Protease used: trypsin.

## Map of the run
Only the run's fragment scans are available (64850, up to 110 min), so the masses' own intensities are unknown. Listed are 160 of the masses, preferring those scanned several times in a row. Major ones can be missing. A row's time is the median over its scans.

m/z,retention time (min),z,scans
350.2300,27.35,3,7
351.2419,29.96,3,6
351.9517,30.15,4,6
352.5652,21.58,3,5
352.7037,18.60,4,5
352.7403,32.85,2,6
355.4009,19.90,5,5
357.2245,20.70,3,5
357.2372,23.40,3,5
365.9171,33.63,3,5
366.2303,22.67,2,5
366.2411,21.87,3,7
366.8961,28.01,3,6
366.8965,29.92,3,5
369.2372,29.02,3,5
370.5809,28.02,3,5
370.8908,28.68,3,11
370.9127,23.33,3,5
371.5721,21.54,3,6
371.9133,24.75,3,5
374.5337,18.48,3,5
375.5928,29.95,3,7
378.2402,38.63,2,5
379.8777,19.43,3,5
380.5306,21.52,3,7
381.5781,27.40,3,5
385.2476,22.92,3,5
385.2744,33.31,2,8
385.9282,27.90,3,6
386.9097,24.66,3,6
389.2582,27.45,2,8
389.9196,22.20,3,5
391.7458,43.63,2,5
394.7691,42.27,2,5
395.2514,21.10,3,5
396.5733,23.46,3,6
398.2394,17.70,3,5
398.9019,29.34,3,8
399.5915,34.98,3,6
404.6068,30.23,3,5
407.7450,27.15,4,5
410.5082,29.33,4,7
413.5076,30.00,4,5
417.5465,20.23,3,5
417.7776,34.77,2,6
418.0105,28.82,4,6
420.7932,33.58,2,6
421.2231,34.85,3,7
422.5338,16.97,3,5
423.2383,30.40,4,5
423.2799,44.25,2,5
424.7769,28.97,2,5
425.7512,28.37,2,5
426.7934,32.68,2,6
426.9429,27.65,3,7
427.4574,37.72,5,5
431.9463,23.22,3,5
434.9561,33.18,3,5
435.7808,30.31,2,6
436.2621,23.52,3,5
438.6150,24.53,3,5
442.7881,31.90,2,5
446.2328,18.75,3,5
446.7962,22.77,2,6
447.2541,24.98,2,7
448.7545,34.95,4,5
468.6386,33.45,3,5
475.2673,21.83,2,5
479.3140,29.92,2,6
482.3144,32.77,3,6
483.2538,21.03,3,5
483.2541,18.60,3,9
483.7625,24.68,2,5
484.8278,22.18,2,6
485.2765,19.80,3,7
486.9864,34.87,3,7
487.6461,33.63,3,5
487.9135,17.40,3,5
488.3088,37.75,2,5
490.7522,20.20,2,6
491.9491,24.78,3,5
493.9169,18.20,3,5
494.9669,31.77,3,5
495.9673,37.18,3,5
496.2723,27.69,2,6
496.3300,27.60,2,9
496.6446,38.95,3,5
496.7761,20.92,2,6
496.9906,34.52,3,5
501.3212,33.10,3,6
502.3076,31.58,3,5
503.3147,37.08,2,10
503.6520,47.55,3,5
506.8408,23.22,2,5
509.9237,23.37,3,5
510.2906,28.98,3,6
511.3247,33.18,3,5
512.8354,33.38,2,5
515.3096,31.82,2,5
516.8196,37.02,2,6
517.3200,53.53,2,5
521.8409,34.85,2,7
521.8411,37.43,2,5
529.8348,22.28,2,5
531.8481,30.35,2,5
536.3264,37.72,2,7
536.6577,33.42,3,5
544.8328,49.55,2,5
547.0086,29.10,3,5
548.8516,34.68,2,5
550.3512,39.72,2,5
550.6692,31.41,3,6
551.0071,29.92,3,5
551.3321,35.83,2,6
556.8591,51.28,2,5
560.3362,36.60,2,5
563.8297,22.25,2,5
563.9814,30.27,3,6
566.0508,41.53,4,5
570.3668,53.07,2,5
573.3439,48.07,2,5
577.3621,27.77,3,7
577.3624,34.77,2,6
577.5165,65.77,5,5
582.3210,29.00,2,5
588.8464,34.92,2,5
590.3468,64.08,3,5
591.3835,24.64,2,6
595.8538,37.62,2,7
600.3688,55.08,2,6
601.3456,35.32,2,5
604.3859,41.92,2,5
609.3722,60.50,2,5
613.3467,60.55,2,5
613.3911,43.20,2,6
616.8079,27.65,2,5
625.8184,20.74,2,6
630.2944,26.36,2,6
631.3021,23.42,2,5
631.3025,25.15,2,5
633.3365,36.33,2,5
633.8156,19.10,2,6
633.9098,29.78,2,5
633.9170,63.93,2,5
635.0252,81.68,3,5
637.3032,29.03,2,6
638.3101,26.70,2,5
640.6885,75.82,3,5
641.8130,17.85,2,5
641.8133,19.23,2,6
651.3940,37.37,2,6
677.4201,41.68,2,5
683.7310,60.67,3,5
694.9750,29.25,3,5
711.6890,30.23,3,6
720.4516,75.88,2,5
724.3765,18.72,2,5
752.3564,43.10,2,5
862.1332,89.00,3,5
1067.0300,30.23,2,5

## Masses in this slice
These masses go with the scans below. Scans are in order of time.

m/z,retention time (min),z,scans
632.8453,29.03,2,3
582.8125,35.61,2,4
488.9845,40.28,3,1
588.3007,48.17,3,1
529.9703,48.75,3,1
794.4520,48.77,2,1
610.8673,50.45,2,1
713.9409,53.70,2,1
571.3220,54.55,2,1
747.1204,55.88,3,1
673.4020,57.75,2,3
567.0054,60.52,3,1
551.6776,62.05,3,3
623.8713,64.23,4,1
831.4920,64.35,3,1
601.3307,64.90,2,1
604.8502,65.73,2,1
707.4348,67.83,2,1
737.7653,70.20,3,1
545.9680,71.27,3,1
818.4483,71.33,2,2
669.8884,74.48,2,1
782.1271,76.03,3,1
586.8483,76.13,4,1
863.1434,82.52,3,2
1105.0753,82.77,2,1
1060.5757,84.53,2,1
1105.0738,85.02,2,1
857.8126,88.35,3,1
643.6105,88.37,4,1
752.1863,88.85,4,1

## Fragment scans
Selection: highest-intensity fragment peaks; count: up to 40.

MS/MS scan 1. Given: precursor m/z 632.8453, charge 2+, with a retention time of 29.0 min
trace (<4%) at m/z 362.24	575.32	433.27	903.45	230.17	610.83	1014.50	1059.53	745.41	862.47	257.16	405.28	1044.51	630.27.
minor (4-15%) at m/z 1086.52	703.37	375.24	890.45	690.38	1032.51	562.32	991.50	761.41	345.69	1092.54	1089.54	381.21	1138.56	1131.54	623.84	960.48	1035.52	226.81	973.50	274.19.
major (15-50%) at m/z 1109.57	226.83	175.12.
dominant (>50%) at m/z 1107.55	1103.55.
Explained peaks: 175.12 (y1 +R), 274.19 (y2 +V), 375.24 (y3 +T), 575.32 (y5 +AE), 703.37 (y6 +Q), 903.45 (y8 +AE), 362.24 (b1 +[+304.2071]-G), 433.27 (b2 +A), 562.32 (b3 +E), 690.38 (b4 +Q), 761.41 (b5 +A), 890.45 (b6 +E), 991.50 (b7 +T), 257.16 (y2-NH3), 973.50 (b7-H2O), 405.28 (a2), 862.47 (a6), 623.84 (precursor-H2O(2+))
Top candidate: [+304.2071]-GAEQAETVR - 99%

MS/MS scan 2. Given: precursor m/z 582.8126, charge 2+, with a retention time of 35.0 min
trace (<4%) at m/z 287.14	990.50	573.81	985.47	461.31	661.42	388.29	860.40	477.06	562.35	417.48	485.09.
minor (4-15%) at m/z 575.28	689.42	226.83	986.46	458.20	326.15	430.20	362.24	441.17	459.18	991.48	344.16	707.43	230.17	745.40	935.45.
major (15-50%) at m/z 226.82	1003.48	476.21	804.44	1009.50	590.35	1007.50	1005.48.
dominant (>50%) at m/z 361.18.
Explained peaks: 361.18 (y3 +GER), 476.21 (y4 +D), 575.28 (y5 +V), 362.24 (b1 +[+304.2071]-G), 461.31 (b2 +V), 590.35 (b3 +E), 689.42 (b4 +V), 804.44 (b5 +D), 990.50 (b7 +GE), 287.14 (y2-NH3), 344.16 (y3-NH3), 458.20 (y4-H2O), 459.18 (y4-NH3), 562.35 (a3), 661.42 (a4), 573.81 (precursor-H2O(2+))
Top candidate: [+304.2071]-GVEVDGER - 99%

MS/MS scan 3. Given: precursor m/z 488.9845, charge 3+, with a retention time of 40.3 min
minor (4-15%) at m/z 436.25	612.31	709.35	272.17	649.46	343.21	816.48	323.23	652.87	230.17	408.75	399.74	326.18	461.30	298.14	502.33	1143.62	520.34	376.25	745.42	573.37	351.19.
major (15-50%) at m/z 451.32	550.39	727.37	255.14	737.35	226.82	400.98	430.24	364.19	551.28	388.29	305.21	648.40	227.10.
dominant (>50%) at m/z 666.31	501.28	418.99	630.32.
Explained peaks: 451.32 (y1 +K[+304.2071]), 550.39 (y2 +V), 649.46 (y3 +V), 520.34 (b2 +K[+304.2071]S), 648.40 (b4 +AG), 816.48 (b6 +PA), 408.75 (b6(2+)), 502.33 (b2-H2O), 573.37 (b3-H2O), 399.74 (b6-H2O(2+)), 305.21 (cleaved tag)
Top candidate: K[+304.2071]SAGPAVVK[+304.2071] - 80%; alternatively [+304.2071]-KSAGPAVVK[+304.2071] - 10%
Same sequence; the site is what is uncertain.

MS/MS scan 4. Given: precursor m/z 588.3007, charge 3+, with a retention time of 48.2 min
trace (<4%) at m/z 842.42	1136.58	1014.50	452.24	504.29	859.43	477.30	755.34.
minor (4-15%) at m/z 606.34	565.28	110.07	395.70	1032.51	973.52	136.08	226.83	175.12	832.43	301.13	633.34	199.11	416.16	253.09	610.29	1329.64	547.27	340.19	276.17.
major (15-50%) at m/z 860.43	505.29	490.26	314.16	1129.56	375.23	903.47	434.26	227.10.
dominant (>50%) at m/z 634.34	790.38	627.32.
Explained peaks: 175.12 (y1 +R), 276.17 (y2 +T), 375.23 (y3 +V), 490.26 (y4 +D), 627.32 (y5 +H), 314.16 (y5(2+)), 790.38 (y6 +Y), 395.70 (y6(2+)), 903.47 (y7 +I), 452.24 (y7(2+)), 1032.51 (y8 +E), 1129.56 (y9 +P), 565.28 (y9(2+)), 1329.64 (y11 +AE), 434.26 (b1 +[+304.2071]-E), 505.29 (b2 +A), 634.34 (b3 +E), 860.43 (b5 +PE), 973.52 (b6 +I), 1136.58 (b7 +Y), 610.29 (y5-NH3), 1014.50 (y8-H2O), 842.42 (b5-H2O), 477.30 (a2), 606.34 (a3), 832.43 (a5), 199.11 (internal-EP-CO), 227.10 (internal-EP), 253.09 (internal-HD), 301.13 (internal-YH), 340.19 (internal-PEI), 416.16 (internal-YHD), 755.34 (internal-PEIYHD), 110.07 (immonium H), 136.08 (immonium Y)
Top candidate: [+304.2071]-EAEPEIYHDVTR - 99%

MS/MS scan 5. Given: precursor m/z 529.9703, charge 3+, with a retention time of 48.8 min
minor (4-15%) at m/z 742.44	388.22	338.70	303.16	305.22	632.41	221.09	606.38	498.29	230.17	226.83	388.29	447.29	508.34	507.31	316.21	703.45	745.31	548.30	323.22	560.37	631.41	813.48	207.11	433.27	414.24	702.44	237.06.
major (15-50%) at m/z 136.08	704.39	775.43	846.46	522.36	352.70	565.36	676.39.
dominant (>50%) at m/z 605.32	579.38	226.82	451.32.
Explained peaks: 451.32 (y1 +K[+304.2071]), 522.36 (y2 +A), 579.38 (y3 +G), 742.44 (y4 +Y), 813.48 (y5 +A), 548.30 (b2 +[+304.2071]-S[+27.9949]Q), 605.32 (b3 +G), 704.39 (b4 +V), 775.43 (b5 +A), 846.46 (b6 +A), 676.39 (a4), 221.09 (internal-YG), 136.08 (immonium Y), 305.22 (cleaved tag)
Top candidate: [+304.2071]-S[+27.9949]QGVAAYGAK[+304.2071] - 85%; alternatively something else - 15%

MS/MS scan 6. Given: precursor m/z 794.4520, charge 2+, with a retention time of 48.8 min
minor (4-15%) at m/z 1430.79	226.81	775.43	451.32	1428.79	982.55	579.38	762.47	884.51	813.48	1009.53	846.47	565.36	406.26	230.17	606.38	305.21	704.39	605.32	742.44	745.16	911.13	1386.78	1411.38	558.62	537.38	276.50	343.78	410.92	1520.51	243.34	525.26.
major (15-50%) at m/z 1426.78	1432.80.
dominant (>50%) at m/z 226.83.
Same neutral mass as scan 5, in a different charge state and at about the same time. Shared peaks include scan 5's b3, b4, b5, b6, y1, y3, y4 and y5.
Explained peaks: 451.32 (y1 +K[+304.2071]), 579.38 (y3 +GA), 742.44 (y4 +Y), 813.48 (y5 +A), 884.51 (y6 +A), 605.32 (b3 +[+304.2071]-S[+27.9949]QG), 704.39 (b4 +V), 775.43 (b5 +A), 846.47 (b6 +A), 1009.53 (b7 +Y), 305.21 (cleaved tag)
Top candidate: [+304.2071]-S[+27.9949]QGVAAYGAK[+304.2071] - 85%; alternatively something else - 15%

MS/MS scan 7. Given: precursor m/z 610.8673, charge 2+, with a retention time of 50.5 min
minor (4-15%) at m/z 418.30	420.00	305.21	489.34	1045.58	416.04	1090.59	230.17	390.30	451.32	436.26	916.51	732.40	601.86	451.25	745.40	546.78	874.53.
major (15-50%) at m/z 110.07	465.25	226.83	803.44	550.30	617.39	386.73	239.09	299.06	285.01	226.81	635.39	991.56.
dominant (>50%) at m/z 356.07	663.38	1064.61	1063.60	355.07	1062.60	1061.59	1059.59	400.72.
Explained peaks: 732.40 (y7), 803.44 (y8 +A), 418.30 (b1 +[+304.2071]-I), 489.34 (b2 +A), 617.39 (b3 +Q), 874.53 (b6 +LGS), 390.30 (a1), 601.86 (precursor-H2O(2+)), 305.21 (cleaved tag)
Top candidate: [+304.2071]-IAQLGSTAR - 90%

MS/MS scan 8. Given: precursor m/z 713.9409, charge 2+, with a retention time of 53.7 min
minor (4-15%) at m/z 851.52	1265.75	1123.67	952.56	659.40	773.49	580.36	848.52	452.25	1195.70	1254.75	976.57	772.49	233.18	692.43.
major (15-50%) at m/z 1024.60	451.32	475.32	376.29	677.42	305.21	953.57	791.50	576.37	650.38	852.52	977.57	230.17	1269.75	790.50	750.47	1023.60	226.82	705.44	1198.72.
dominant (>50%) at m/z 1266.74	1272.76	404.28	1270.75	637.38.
Explained peaks: 451.32 (y1 +K[+304.2071]), 580.36 (y2 +E), 637.38 (y3 +G), 750.47 (y4 +I), 851.52 (y5 +T), 952.56 (y6 +T), 1023.60 (y7 +A), 404.28 (b1 +[+304.2071]-V), 475.32 (b2 +A), 576.37 (b3 +T), 677.42 (b4 +T), 790.50 (b5 +I), 976.57 (b7 +GE), 659.40 (b4-H2O), 772.49 (b5-H2O), 376.29 (a1), 305.21 (cleaved tag)
Top candidate: [+304.2071]-VATTIGEK[+304.2071] - 99%

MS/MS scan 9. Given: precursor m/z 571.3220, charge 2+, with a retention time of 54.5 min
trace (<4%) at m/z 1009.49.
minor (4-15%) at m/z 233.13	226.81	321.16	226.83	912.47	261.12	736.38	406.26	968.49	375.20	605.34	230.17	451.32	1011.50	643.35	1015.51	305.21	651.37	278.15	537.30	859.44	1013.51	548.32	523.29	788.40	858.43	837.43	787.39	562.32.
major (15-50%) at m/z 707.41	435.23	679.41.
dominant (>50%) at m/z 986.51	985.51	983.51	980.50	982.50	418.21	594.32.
Explained peaks: 435.23 (y3 +PYR), 548.32 (y4 +I), 605.34 (y5 +G), 736.38 (y6 +M), 406.26 (b1 +[+304.2071]-T), 537.30 (b2 +M), 594.32 (b3 +G), 707.41 (b4 +I), 321.16 (y2-NH3), 418.21 (y3-NH3), 679.41 (a4), 562.32 (precursor-H2O(2+)), 305.21 (cleaved tag)
Top candidate: [+304.2071]-TMGIPYR - 98%

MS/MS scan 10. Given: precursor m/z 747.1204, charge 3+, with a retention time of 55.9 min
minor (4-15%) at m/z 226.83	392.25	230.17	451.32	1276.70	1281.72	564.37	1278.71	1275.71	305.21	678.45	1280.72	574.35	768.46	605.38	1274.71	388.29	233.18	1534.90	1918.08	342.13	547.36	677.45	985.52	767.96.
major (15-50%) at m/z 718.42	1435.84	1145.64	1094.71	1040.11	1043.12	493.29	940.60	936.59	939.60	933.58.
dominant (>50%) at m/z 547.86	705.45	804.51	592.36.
Explained peaks: 451.32 (y1 +K[+304.2071]), 1094.71 (y4 +PNK[+304.2071]), 547.86 (y4(2+)), 605.38 (y5(2+) +D), 1435.84 (y7 +PE), 718.42 (y7(2+)), 1534.90 (y8 +V), 767.96 (y8(2+)), 392.25 (b1 +[+304.2071]-S), 493.29 (b2 +T), 592.36 (b3 +V), 705.45 (b4 +I), 804.51 (b5 +V), 1145.64 (b8 +PED), 574.35 (b3-H2O), 564.37 (a3), 677.45 (a4), 342.13 (internal-PED), 985.52 (internal-PEDPNK[+304.2071]), 305.21 (cleaved tag), 768.46 (y8(2+) 13C)
Top candidate: [+304.2071]-STVIVPEDPNK[+304.2071]K[+304.2071] - 99%

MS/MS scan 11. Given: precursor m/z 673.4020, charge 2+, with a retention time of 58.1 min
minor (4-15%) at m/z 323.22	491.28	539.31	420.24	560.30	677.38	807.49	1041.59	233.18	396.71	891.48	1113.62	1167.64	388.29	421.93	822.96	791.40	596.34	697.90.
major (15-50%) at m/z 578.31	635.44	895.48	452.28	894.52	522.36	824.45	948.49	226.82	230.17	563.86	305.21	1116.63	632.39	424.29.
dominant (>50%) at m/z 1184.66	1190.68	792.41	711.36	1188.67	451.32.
Explained peaks: 451.32 (y1 +K[+304.2071]), 522.36 (y2 +A), 635.44 (y3 +I), 807.49 (y5 +GD), 894.52 (y6 +S), 452.28 (b1 +[+304.2071]-F), 539.31 (b2 +S), 596.34 (b3 +G), 711.36 (b4 +D), 824.45 (b5 +I), 895.48 (b6 +A), 424.29 (a1), 305.21 (cleaved tag)
Top candidate: [+304.2071]-FSGDIAK[+304.2071] - 99%

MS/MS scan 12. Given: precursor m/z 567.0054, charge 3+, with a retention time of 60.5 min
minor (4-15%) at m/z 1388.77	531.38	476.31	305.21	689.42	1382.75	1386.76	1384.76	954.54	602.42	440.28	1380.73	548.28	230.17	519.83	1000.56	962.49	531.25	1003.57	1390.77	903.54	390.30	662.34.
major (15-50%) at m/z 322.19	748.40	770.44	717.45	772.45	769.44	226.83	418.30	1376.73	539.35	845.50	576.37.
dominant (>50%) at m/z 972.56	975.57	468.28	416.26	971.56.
Explained peaks: 322.19 (y2 +FR), 548.28 (y4 +PE), 748.40 (y6 +SL), 962.49 (y8 +VD), 476.31 (b3(2+) +[+304.2071]-K[+304.2071]VD), 519.83 (b4(2+) +S), 576.37 (b5(2+) +L), 689.42 (b7(2+) +PE), 305.21 (cleaved tag)
Top candidate: [+304.2071]-K[+304.2071]VDSLPEFR - 99%

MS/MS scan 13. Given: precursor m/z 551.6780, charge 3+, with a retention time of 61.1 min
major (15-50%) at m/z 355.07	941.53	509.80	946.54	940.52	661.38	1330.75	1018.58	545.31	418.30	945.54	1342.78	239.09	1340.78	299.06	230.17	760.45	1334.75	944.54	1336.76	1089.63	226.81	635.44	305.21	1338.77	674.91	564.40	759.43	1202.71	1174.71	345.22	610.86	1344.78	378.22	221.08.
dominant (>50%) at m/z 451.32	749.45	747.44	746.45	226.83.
Explained peaks: 451.32 (y1 +K[+304.2071]), 564.40 (y2 +I), 635.44 (y3 +A), 418.30 (b1 +[+304.2071]-L), 345.22 (b3(2+) +RD), 1018.58 (b6 +SIE), 509.80 (b6(2+)), 1089.63 (b7 +A), 545.31 (b7(2+)), 1202.71 (b8 +I), 759.43 (b4-NH3), 1174.71 (a8), 305.21 (cleaved tag)
Top candidate: [+304.2071]-LRDSIEAIK[+304.2071] - 99%

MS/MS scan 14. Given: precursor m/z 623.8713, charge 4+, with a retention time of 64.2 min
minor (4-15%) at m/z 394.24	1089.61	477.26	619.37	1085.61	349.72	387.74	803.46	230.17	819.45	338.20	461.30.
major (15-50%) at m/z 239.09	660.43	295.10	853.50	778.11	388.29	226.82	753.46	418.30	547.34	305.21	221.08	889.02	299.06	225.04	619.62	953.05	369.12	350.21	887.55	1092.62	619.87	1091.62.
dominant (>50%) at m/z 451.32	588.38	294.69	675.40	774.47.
Explained peaks: 451.32 (y1 +K[+304.2071]), 588.38 (y2 +H), 294.69 (y2(2+)), 394.24 (y4(2+) +AQ), 803.46 (y9(2+)), 418.30 (b1 +[+304.2071]-I), 547.34 (b2 +E), 675.40 (b3 +Q), 774.47 (b4 +V), 887.55 (b5 +I), 660.43 (b6(2+) +K[+304.2071]), 753.46 (b8(2+) +GE), 853.50 (b10(2+) +AE), 889.02 (b11(2+) +A), 953.05 (b12(2+) +Q), 350.21 (y3-NH3(2+)), 619.37 (precursor-H2O(4+)), 619.62 (precursor-NH3(4+)), 305.21 (cleaved tag), 619.87 (precursor-NH3(4+) 13C)
Top candidate: [+304.2071]-IEQVIK[+304.2071]GEAEAQHK[+304.2071] - 99%

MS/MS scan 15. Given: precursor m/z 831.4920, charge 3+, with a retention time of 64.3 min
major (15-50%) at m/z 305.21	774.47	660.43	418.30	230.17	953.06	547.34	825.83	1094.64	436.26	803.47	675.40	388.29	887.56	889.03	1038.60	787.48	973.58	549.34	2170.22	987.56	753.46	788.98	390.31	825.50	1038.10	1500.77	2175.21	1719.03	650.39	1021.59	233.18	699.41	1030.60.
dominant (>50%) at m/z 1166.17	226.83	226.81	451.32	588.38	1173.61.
The same neutral mass as scan 14, in a different charge state and at about the same time. The peaks in common include scan 14's b5, b6(2+), b8(2+), b11(2+), b12(2+), y1, y2 and y9(2+).
Explained peaks: 451.32 (y1 +K[+304.2071]), 588.38 (y2 +H), 787.48 (y4 +AQ), 987.56 (y6 +AE), 1173.61 (y8 +GE), 803.47 (y9(2+) +K[+304.2071]), 1719.03 (y10 +I), 973.58 (y12(2+) +QV), 1038.10 (y13(2+) +E), 418.30 (b1 +[+304.2071]-I), 547.34 (b2 +E), 675.40 (b3 +Q), 774.47 (b4 +V), 887.56 (b5 +I), 660.43 (b6(2+) +K[+304.2071]), 753.46 (b8(2+) +GE), 788.98 (b9(2+) +A), 889.03 (b11(2+) +EA), 953.06 (b12(2+) +Q), 1021.59 (b13(2+) +H), 699.41 (y3-NH3), 390.31 (a1), 825.50 (precursor-H2O(3+)), 825.83 (precursor-NH3(3+)), 305.21 (cleaved tag), 1038.60 (y13(2+) 13C)
Top candidate: [+304.2071]-IEQVIK[+304.2071]GEAEAQHK[+304.2071] - 99%

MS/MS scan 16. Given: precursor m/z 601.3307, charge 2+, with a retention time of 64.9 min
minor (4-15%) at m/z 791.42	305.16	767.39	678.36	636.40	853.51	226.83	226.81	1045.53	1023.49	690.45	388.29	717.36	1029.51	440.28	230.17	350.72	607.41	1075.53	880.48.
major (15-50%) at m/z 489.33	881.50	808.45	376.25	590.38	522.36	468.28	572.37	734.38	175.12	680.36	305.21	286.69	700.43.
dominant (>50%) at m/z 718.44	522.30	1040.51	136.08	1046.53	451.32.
Explained peaks: 175.12 (y1 +R), 522.30 (y4 +SIF), 734.38 (y6 +PD), 468.28 (b1 +[+304.2071]-Y), 680.36 (b3 +PD), 767.39 (b4 +S), 880.48 (b5 +I), 305.16 (y2-NH3), 717.36 (y6-NH3), 440.28 (a1), 136.08 (immonium Y), 305.21 (cleaved tag)
Top candidate: [+304.2071]-YPDSIFR - 98%
Probable second peptide in the scan: [+304.2071]-AITQYIGDNAK[+304.2071] (3+), giving 451.32 (y1), 489.33 (b2), 522.36 (y2), 590.38 (b3), 636.40 (y3), 718.44 (b4), 808.45 (y5), 881.50 (b5)

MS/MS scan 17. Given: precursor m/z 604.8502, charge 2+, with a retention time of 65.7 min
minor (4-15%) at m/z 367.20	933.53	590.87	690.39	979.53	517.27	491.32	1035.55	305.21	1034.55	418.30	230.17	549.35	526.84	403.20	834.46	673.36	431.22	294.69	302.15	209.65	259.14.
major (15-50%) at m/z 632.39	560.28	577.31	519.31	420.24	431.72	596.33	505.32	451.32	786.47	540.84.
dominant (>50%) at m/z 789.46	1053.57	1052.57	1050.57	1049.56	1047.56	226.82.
Explained peaks: 577.31 (y5), 690.39 (y6 +L), 789.46 (y7 +V), 420.24 (b1 +[+304.2071]-D), 519.31 (b2 +V), 632.39 (b3 +L), 786.47 (b5 +PG), 933.53 (b6 +F), 259.14 (y2-NH3), 560.28 (y5-NH3), 673.36 (y6-NH3), 491.32 (a2), 596.33 (precursor-NH3(2+)), 302.15 (internal-PGF), 403.20 (internal-PGFT), 305.21 (cleaved tag)
Top candidate: [+304.2071]-DVLPGFTR - 99%

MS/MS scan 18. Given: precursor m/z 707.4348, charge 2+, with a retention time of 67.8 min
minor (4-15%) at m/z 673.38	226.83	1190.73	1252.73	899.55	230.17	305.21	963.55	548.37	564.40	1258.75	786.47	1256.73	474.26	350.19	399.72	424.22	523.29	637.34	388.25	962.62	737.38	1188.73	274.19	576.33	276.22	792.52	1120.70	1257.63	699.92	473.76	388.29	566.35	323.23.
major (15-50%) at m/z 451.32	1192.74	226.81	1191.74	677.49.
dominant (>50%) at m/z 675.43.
Explained peaks: 451.32 (y1 +K[+304.2071]), 564.40 (y2 +I), 677.49 (y3 +L), 792.52 (y4 +D), 962.62 (y6 +GI), 737.38 (b4), 963.55 (b6 +LI), 673.38 (b4-CH4SO), 786.47 (b5-CH4SO), 899.55 (b6-CH4SO), 675.43 (precursor-CH4SO(2+)), 305.21 (cleaved tag)
Top candidate: [+304.2071]-M[+15.9949]GIDLIK[+304.2071] - 99%

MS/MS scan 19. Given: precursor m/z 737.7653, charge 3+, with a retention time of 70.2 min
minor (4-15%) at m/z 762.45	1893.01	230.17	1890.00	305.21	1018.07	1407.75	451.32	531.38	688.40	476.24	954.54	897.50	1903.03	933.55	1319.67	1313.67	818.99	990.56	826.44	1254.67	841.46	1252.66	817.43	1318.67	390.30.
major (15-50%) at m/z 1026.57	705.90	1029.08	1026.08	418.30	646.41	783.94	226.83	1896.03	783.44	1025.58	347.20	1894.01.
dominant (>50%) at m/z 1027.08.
Explained peaks: 347.20 (y3 +TAR), 476.24 (y4 +E), 688.40 (y6 +IV), 817.43 (y7 +E), 783.44 (y11(2+)), 897.50 (y13(2+) +LD), 418.30 (b1 +[+304.2071]-L), 531.38 (b2 +L), 646.41 (b3 +D), 762.45 (b8(2+)), 818.99 (b9(2+) +I), 390.30 (a1), 305.21 (cleaved tag), 783.94 (y11(2+) 13C)
Top candidate: [+304.2071]-LLDQSTK[+304.2071]EIVETAR - 99%

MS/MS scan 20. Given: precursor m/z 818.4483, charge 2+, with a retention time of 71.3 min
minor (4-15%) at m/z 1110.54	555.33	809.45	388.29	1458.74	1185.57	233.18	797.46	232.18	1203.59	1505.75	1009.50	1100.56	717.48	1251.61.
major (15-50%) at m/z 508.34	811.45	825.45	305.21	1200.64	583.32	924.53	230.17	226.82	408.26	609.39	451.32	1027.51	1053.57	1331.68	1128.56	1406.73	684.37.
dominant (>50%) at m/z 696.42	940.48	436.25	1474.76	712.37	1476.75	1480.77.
Explained peaks: 451.32 (y1 +K[+304.2071]), 508.34 (y2 +G), 609.39 (y3 +T), 696.42 (y4 +S), 811.45 (y5 +D), 924.53 (y6 +L), 1053.57 (y7 +E), 1200.64 (y8 +F), 436.25 (b1 +[+304.2071]-M), 583.32 (b2 +F), 712.37 (b3 +E), 825.45 (b4 +L), 940.48 (b5 +D), 1027.51 (b6 +S), 1128.56 (b7 +T), 1185.57 (b8 +G), 1009.50 (b6-H2O), 1110.54 (b7-H2O), 408.26 (a1), 555.33 (a2), 684.37 (a3), 797.46 (a4), 1100.56 (a7), 809.45 (precursor-H2O(2+)), 305.21 (cleaved tag)
Top candidate: [+304.2071]-MFELDSTGK[+304.2071] - 95%

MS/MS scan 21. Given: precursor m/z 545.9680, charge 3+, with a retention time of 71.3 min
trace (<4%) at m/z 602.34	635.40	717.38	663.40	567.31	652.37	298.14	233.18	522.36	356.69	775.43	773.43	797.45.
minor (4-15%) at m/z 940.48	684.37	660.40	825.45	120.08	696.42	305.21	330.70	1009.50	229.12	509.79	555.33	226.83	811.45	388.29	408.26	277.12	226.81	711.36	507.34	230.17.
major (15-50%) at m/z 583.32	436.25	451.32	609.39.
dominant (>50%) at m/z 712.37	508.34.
Same neutral mass as scan 20, in a different charge state and at about the same time. Recurring here: scan 20's b3, b4, b5, y1, y2, y3, y4 and y5.
Explained peaks: 451.32 (y1 +K[+304.2071]), 508.34 (y2 +G), 609.39 (y3 +T), 696.42 (y4 +S), 811.45 (y5 +D), 436.25 (b1 +[+304.2071]-M), 583.32 (b2 +F), 712.37 (b3 +E), 825.45 (b4 +L), 940.48 (b5 +D), 1009.50 (b6-H2O), 408.26 (a1), 555.33 (a2), 684.37 (a3), 797.45 (a4), 229.12 (internal-LD), 277.12 (internal-FE), 120.08 (immonium F), 305.21 (cleaved tag)
Top candidate: [+304.2071]-MFELDSTGK[+304.2071] - 95%

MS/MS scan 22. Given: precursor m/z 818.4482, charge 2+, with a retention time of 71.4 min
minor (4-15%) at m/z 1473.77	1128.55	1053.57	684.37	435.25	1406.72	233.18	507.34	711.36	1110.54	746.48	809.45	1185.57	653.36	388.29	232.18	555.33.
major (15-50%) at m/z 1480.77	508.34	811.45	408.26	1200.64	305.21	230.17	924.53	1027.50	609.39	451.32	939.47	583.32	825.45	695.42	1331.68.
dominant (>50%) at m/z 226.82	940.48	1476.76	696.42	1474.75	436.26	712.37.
Same precursor as scan 20 and at about the same time. The peaks in common include scan 20's y1, y2, y3, y4, y5, y6, y7 and y8.
Explained peaks: 451.32 (y1 +K[+304.2071]), 508.34 (y2 +G), 609.39 (y3 +T), 696.42 (y4 +S), 811.45 (y5 +D), 924.53 (y6 +L), 1053.57 (y7 +E), 1200.64 (y8 +F), 436.26 (b1 +[+304.2071]-M), 583.32 (b2 +F), 712.37 (b3 +E), 825.45 (b4 +L), 940.48 (b5 +D), 1027.50 (b6 +S), 1128.55 (b7 +T), 1185.57 (b8 +G), 1110.54 (b7-H2O), 408.26 (a1), 555.33 (a2), 684.37 (a3), 809.45 (precursor-H2O(2+)), 305.21 (cleaved tag)
Top candidate: [+304.2071]-MFELDSTGK[+304.2071] - 95%

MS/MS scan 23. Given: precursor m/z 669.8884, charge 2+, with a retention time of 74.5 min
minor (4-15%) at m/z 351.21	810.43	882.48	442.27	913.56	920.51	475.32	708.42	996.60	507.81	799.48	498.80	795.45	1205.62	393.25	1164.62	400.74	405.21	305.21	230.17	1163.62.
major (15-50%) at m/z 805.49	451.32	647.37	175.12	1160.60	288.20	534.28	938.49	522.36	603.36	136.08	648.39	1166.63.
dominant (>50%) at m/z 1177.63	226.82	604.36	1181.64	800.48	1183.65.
Explained peaks: 175.12 (y1 +R), 288.20 (y2 +L), 805.49 (y6), 920.51 (y7 +D), 534.28 (b2 +[+304.2071]-ND), 647.37 (b3 +I), 810.43 (b4 +Y), 938.49 (b5 +Q), 405.21 (internal-IYQ), 136.08 (immonium Y), 305.21 (cleaved tag)
Top candidate: [+304.2071]-NDIYQLLR - 99%

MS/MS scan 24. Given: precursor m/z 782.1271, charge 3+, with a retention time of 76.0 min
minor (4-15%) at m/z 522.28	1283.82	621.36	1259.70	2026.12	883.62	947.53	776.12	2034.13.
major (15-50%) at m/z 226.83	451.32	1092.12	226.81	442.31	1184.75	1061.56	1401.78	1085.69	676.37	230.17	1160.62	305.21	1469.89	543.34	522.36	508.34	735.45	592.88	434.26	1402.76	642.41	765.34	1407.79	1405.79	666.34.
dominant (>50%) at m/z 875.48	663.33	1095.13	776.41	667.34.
Explained peaks: 451.32 (y1 +K[+304.2071]), 883.62 (y2 +K[+304.2071]), 442.31 (y2(2+)), 1085.69 (y4 +SD), 543.34 (y4(2+)), 1184.75 (y5 +V), 592.88 (y5(2+)), 1283.82 (y6 +V), 642.41 (y6(2+)), 1469.89 (y7 +W), 735.45 (y7(2+)), 434.26 (b1 +[+304.2071]-E), 663.33 (b3 +ND), 776.41 (b4 +L), 875.48 (b5 +V), 1061.56 (b6 +W), 1160.62 (b7 +V), 1259.70 (b8 +V), 947.53 (b11(2+) +SDK[+304.2071]), 776.12 (precursor-H2O(3+)), 305.21 (cleaved tag)
Top candidate: [+304.2071]-ENDLVWVVSDK[+304.2071]K[+304.2071] - 99%

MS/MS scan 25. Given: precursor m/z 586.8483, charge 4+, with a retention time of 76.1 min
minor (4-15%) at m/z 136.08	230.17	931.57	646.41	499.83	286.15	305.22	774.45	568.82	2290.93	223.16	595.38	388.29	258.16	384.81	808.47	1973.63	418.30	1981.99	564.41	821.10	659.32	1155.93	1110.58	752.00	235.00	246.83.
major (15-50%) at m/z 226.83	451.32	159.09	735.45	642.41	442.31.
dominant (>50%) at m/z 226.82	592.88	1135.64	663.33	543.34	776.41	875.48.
The same neutral mass as scan 24, in a different charge state and at about the same time. Recurring here: scan 24's b4, b5, y1, y2(2+), y4(2+), y5(2+), y6(2+) and y7(2+).
Explained peaks: 451.32 (y1 +K[+304.2071]), 442.31 (y2(2+) +K[+304.2071]), 499.83 (y3(2+) +D), 543.34 (y4(2+) +S), 592.88 (y5(2+) +V), 642.41 (y6(2+) +V), 735.45 (y7(2+) +W), 663.33 (b3 +[+304.2071]-END), 776.41 (b4 +L), 875.48 (b5 +V), 258.16 (internal-VW-CO), 286.15 (internal-VW), 159.09 (immonium W), 305.22 (cleaved tag)
Top candidate: [+304.2071]-ENDLVWVVSDK[+304.2071]K[+304.2071] - 99%

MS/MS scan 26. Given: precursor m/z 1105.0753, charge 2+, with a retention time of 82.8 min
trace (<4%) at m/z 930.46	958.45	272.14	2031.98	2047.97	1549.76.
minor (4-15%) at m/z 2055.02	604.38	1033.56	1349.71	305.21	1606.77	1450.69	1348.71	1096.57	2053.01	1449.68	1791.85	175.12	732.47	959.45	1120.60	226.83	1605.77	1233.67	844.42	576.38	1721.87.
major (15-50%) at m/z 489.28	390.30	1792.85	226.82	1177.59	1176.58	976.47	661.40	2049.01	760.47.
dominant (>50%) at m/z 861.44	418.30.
Explained peaks: 175.12 (y1 +R), 489.28 (y4 +SLN), 861.44 (y8), 976.47 (y9 +N[+0.9840]), 1176.58 (y11 +SL), 1449.68 (y14 +TGD), 1605.77 (y16 +GV), 1791.85 (y17 +W), 418.30 (b1 +[+304.2071]-I), 604.38 (b2 +W), 661.40 (b3 +G), 760.47 (b4 +V), 1033.56 (b7 +TGD), 1120.60 (b8 +S), 1233.67 (b9 +L), 1348.71 (b10 +N[+0.9840]), 272.14 (y2-NH3), 844.42 (y8-NH3), 958.45 (y9-H2O), 390.30 (a1), 576.38 (a2), 732.47 (a4), 305.21 (cleaved tag), 1177.59 (y11 13C), 1349.71 (b10 13C), 1450.69 (y14 13C)
Top candidate: [+304.2071]-IWGVTGDSLN[+0.9840]GLSDSLNR - 99%

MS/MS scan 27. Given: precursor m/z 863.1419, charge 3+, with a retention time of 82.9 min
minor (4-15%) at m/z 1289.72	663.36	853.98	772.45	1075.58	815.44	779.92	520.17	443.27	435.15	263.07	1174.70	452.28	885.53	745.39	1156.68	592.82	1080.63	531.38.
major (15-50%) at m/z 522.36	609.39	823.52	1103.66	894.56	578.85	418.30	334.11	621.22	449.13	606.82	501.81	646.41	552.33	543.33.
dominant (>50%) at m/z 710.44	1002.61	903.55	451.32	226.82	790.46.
Explained peaks: 451.32 (y1 +K[+304.2071]), 522.36 (y2 +A), 609.39 (y3 +S), 710.44 (y4 +T), 823.52 (y5 +I), 894.56 (y6 +A), 1080.63 (y8 +DA), 418.30 (b1 +[+304.2071]-I), 531.38 (b2 +L), 646.41 (b3 +D), 790.46 (b5 +GS), 903.55 (b6 +I), 1002.61 (b7 +V), 1103.66 (b8 +T), 1174.70 (b9 +A), 1289.72 (b10 +D), 772.45 (b5-H2O), 885.53 (b6-H2O), 1156.68 (b9-H2O), 263.07 (internal-DM[+15.9949]), 334.11 (internal-ADM[+15.9949]), 435.15 (internal-TADM[+15.9949]), 449.13 (internal-DM[+15.9949]AD)
Top candidate: [+304.2071]-ILDGSIVTADM[+15.9949]ADAAITSAK[+304.2071] - 90%; alternatively [+304.2071]-ILDGSIVTADMADSAITSAK[+304.2071] - 10%
More than one sequence is compatible with the scan.

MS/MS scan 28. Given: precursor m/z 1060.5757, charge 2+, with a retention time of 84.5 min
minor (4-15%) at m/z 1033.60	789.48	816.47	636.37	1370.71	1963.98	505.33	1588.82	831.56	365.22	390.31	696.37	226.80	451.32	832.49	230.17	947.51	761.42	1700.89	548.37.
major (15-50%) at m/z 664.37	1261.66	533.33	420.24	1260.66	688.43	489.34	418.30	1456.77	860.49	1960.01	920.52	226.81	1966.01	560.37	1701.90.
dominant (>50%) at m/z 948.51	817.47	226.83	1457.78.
Explained peaks: 696.37 (y6), 1260.66 (y12), 1456.77 (y14 +PV), 1700.89 (y16 +LM), 420.24 (b1 +[+304.2071]-D), 533.33 (b2 +L), 664.37 (b3 +M), 761.42 (b4 +P), 860.49 (b5 +V), 505.33 (a2), 636.37 (a3), 832.49 (a5), 365.22 (internal-VPPA), 1261.66 (y12 13C)
Top candidate: [+304.2071]-DLMPVPPAVAEYSTGLR - 90%

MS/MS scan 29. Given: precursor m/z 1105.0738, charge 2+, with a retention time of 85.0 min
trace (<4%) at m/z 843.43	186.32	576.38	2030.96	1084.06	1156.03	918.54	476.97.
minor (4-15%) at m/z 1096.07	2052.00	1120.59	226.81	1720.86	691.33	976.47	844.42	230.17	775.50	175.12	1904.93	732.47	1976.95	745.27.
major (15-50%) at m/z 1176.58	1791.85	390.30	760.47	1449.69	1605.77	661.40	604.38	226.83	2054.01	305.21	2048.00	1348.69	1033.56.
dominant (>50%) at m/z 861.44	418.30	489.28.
The same precursor as scan 26, but 2 min later. Recurring here: scan 26's y1, y4, y8, y9, y11, y14, y16 and y17.
Explained peaks: 175.12 (y1 +R), 489.28 (y4 +SLN), 691.33 (y6 +SD), 861.44 (y8 +GL), 976.47 (y9 +N[+0.9840]), 1176.58 (y11 +SL), 1449.69 (y14 +TGD), 1605.77 (y16 +GV), 1791.85 (y17 +W), 418.30 (b1 +[+304.2071]-I), 604.38 (b2 +W), 661.40 (b3 +G), 760.47 (b4 +V), 918.54 (b6 +TG), 1033.56 (b7 +D), 1120.59 (b8 +S), 1720.86 (b14), 843.43 (y8-H2O), 844.42 (y8-NH3), 390.30 (a1), 576.38 (a2), 732.47 (a4), 1096.07 (precursor-H2O(2+)), 305.21 (cleaved tag)
Top candidate: [+304.2071]-IWGVTGDSLN[+0.9840]GLSDSLNR - 99%

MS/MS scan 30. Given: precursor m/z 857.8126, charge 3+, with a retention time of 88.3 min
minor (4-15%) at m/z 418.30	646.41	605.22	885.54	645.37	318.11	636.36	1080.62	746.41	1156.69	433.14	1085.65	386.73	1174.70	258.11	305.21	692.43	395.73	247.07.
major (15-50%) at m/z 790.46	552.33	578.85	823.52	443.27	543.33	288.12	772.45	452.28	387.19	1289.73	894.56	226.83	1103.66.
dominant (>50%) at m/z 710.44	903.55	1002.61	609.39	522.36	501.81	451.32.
Relative to scan 27, this peptide measures about 15.99 Da lighter. The peaks in common include scan 27's b10, y1, y2, y3, y4, y5, y6 and y8.
Explained peaks: 451.32 (y1 +K[+304.2071]), 522.36 (y2 +A), 609.39 (y3 +S), 710.44 (y4 +T), 823.52 (y5 +I), 894.56 (y6 +A), 1080.62 (y8 +DA), 418.30 (b1 +[+304.2071]-I), 646.41 (b3 +LD), 790.46 (b5 +GS), 903.55 (b6 +I), 1002.61 (b7 +V), 1103.66 (b8 +T), 1174.70 (b9 +A), 1289.73 (b10 +D), 692.43 (y4-H2O), 772.45 (b5-H2O), 885.54 (b6-H2O), 1085.65 (b8-H2O), 1156.69 (b9-H2O), 247.07 (internal-DM), 258.11 (internal-ADA), 288.12 (internal-TAD), 318.11 (internal-ADM), 387.19 (internal-VTAD), 433.14 (internal-DMAD), 305.21 (cleaved tag)
Top candidate: [+304.2071]-ILDGSIVTADMADAAITSAK[+304.2071] - 99%

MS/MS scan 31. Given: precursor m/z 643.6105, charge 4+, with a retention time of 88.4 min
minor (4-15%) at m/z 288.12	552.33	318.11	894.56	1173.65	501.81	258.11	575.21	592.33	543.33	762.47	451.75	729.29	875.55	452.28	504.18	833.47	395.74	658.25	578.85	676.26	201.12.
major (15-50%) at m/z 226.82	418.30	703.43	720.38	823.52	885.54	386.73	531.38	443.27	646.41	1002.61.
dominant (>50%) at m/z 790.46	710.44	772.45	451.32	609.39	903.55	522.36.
Same neutral mass as scan 30, in a different charge state and at about the same time. The peaks in common include that scan's b6, b7, y1, y2, y3, y4, y5 and y6.
Explained peaks: 451.32 (y1 +K[+304.2071]), 522.36 (y2 +A), 609.39 (y3 +S), 710.44 (y4 +T), 823.52 (y5 +I), 894.56 (y6 +A), 418.30 (b1 +[+304.2071]-I), 531.38 (b2 +L), 646.41 (b3 +D), 703.43 (b4 +G), 790.46 (b5 +S), 903.55 (b6 +I), 1002.61 (b7 +V), 772.45 (b5-H2O), 885.54 (b6-H2O), 762.47 (a5), 875.55 (a6), 201.12 (internal-SI), 258.11 (internal-ADA), 288.12 (internal-TAD), 318.11 (internal-ADM)
Top candidate: [+304.2071]-ILDGSIVTADMADAAITSAK[+304.2071] - 99%

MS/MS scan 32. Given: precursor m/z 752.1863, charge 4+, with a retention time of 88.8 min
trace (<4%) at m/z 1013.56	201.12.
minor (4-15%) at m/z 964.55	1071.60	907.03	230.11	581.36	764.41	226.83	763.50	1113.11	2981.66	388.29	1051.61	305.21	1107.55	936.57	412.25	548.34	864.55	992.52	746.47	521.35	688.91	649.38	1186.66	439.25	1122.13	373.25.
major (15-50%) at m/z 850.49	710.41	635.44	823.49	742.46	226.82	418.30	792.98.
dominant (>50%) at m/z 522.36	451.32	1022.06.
Explained peaks: 451.32 (y1 +K[+304.2071]), 522.36 (y2 +A), 635.44 (y3 +L), 763.50 (y4 +Q), 864.55 (y5 +T), 418.30 (b1 +[+304.2071]-I), 581.36 (b2 +Y), 710.41 (b3 +E), 823.49 (b4 +L), 936.57 (b5 +L), 1051.61 (b6 +D), 742.46 (b7(2+) +K[+304.2071]), 792.98 (b8(2+) +T), 850.49 (b9(2+) +D), 907.03 (b10(2+) +I), 964.55 (b11(2+) +D), 1022.06 (b12(2+) +D), 1071.60 (b13(2+) +V), 1122.13 (b14(2+) +T), 746.47 (y4-NH3), 1013.56 (b12-NH3(2+)), 1113.11 (b14-H2O(2+)), 201.12 (internal-VT), 230.11 (internal-TQ), 548.34 (internal-DK[+304.2071]), 649.38 (internal-DK[+304.2071]T), 764.41 (internal-DK[+304.2071]TD), 305.21 (cleaved tag)
Top candidate: [+304.2071]-IYELLDK[+304.2071]TDIDDVTQLAK[+304.2071] - 99%

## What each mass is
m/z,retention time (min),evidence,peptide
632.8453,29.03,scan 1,[+304.2071]-GAEQAETVR
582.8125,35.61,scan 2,[+304.2071]-GVEVDGER
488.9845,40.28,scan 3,K[+304.2071]SAGPAVVK[+304.2071] (site uncertain)
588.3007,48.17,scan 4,[+304.2071]-EAEPEIYHDVTR
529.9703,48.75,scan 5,[+304.2071]-S[+27.9949]QGVAAYGAK[+304.2071]
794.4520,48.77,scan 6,[+304.2071]-S[+27.9949]QGVAAYGAK[+304.2071]
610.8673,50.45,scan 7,[+304.2071]-IAQLGSTAR
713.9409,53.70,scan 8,[+304.2071]-VATTIGEK[+304.2071]
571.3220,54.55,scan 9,[+304.2071]-TMGIPYR
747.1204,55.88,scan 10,[+304.2071]-STVIVPEDPNK[+304.2071]K[+304.2071]
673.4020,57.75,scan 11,[+304.2071]-FSGDIAK[+304.2071]
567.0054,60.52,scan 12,[+304.2071]-K[+304.2071]VDSLPEFR
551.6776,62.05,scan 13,[+304.2071]-LRDSIEAIK[+304.2071]
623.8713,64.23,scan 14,[+304.2071]-IEQVIK[+304.2071]GEAEAQHK[+304.2071]
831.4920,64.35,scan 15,[+304.2071]-IEQVIK[+304.2071]GEAEAQHK[+304.2071]
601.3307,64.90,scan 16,[+304.2071]-YPDSIFR
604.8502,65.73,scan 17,[+304.2071]-DVLPGFTR
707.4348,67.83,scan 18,[+304.2071]-M[+15.9949]GIDLIK[+304.2071]
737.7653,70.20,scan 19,[+304.2071]-LLDQSTK[+304.2071]EIVETAR
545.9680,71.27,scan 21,[+304.2071]-MFELDSTGK[+304.2071]
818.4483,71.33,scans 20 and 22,[+304.2071]-MFELDSTGK[+304.2071]
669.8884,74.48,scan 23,[+304.2071]-NDIYQLLR
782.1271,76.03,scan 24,[+304.2071]-ENDLVWVVSDK[+304.2071]K[+304.2071]
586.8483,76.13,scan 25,[+304.2071]-ENDLVWVVSDK[+304.2071]K[+304.2071]
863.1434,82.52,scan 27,[+304.2071]-ILDGSIVTADM[+15.9949]ADAAITSAK[+304.2071]
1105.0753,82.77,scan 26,[+304.2071]-IWGVTGDSLN[+0.9840]GLSDSLNR
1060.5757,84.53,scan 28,[+304.2071]-DLMPVPPAVAEYSTGLR
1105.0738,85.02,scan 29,[+304.2071]-IWGVTGDSLN[+0.9840]GLSDSLNR
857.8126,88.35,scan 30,[+304.2071]-ILDGSIVTADMADAAITSAK[+304.2071]
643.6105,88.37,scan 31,[+304.2071]-ILDGSIVTADMADAAITSAK[+304.2071]
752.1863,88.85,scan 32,[+304.2071]-IYELLDK[+304.2071]TDIDDVTQLAK[+304.2071]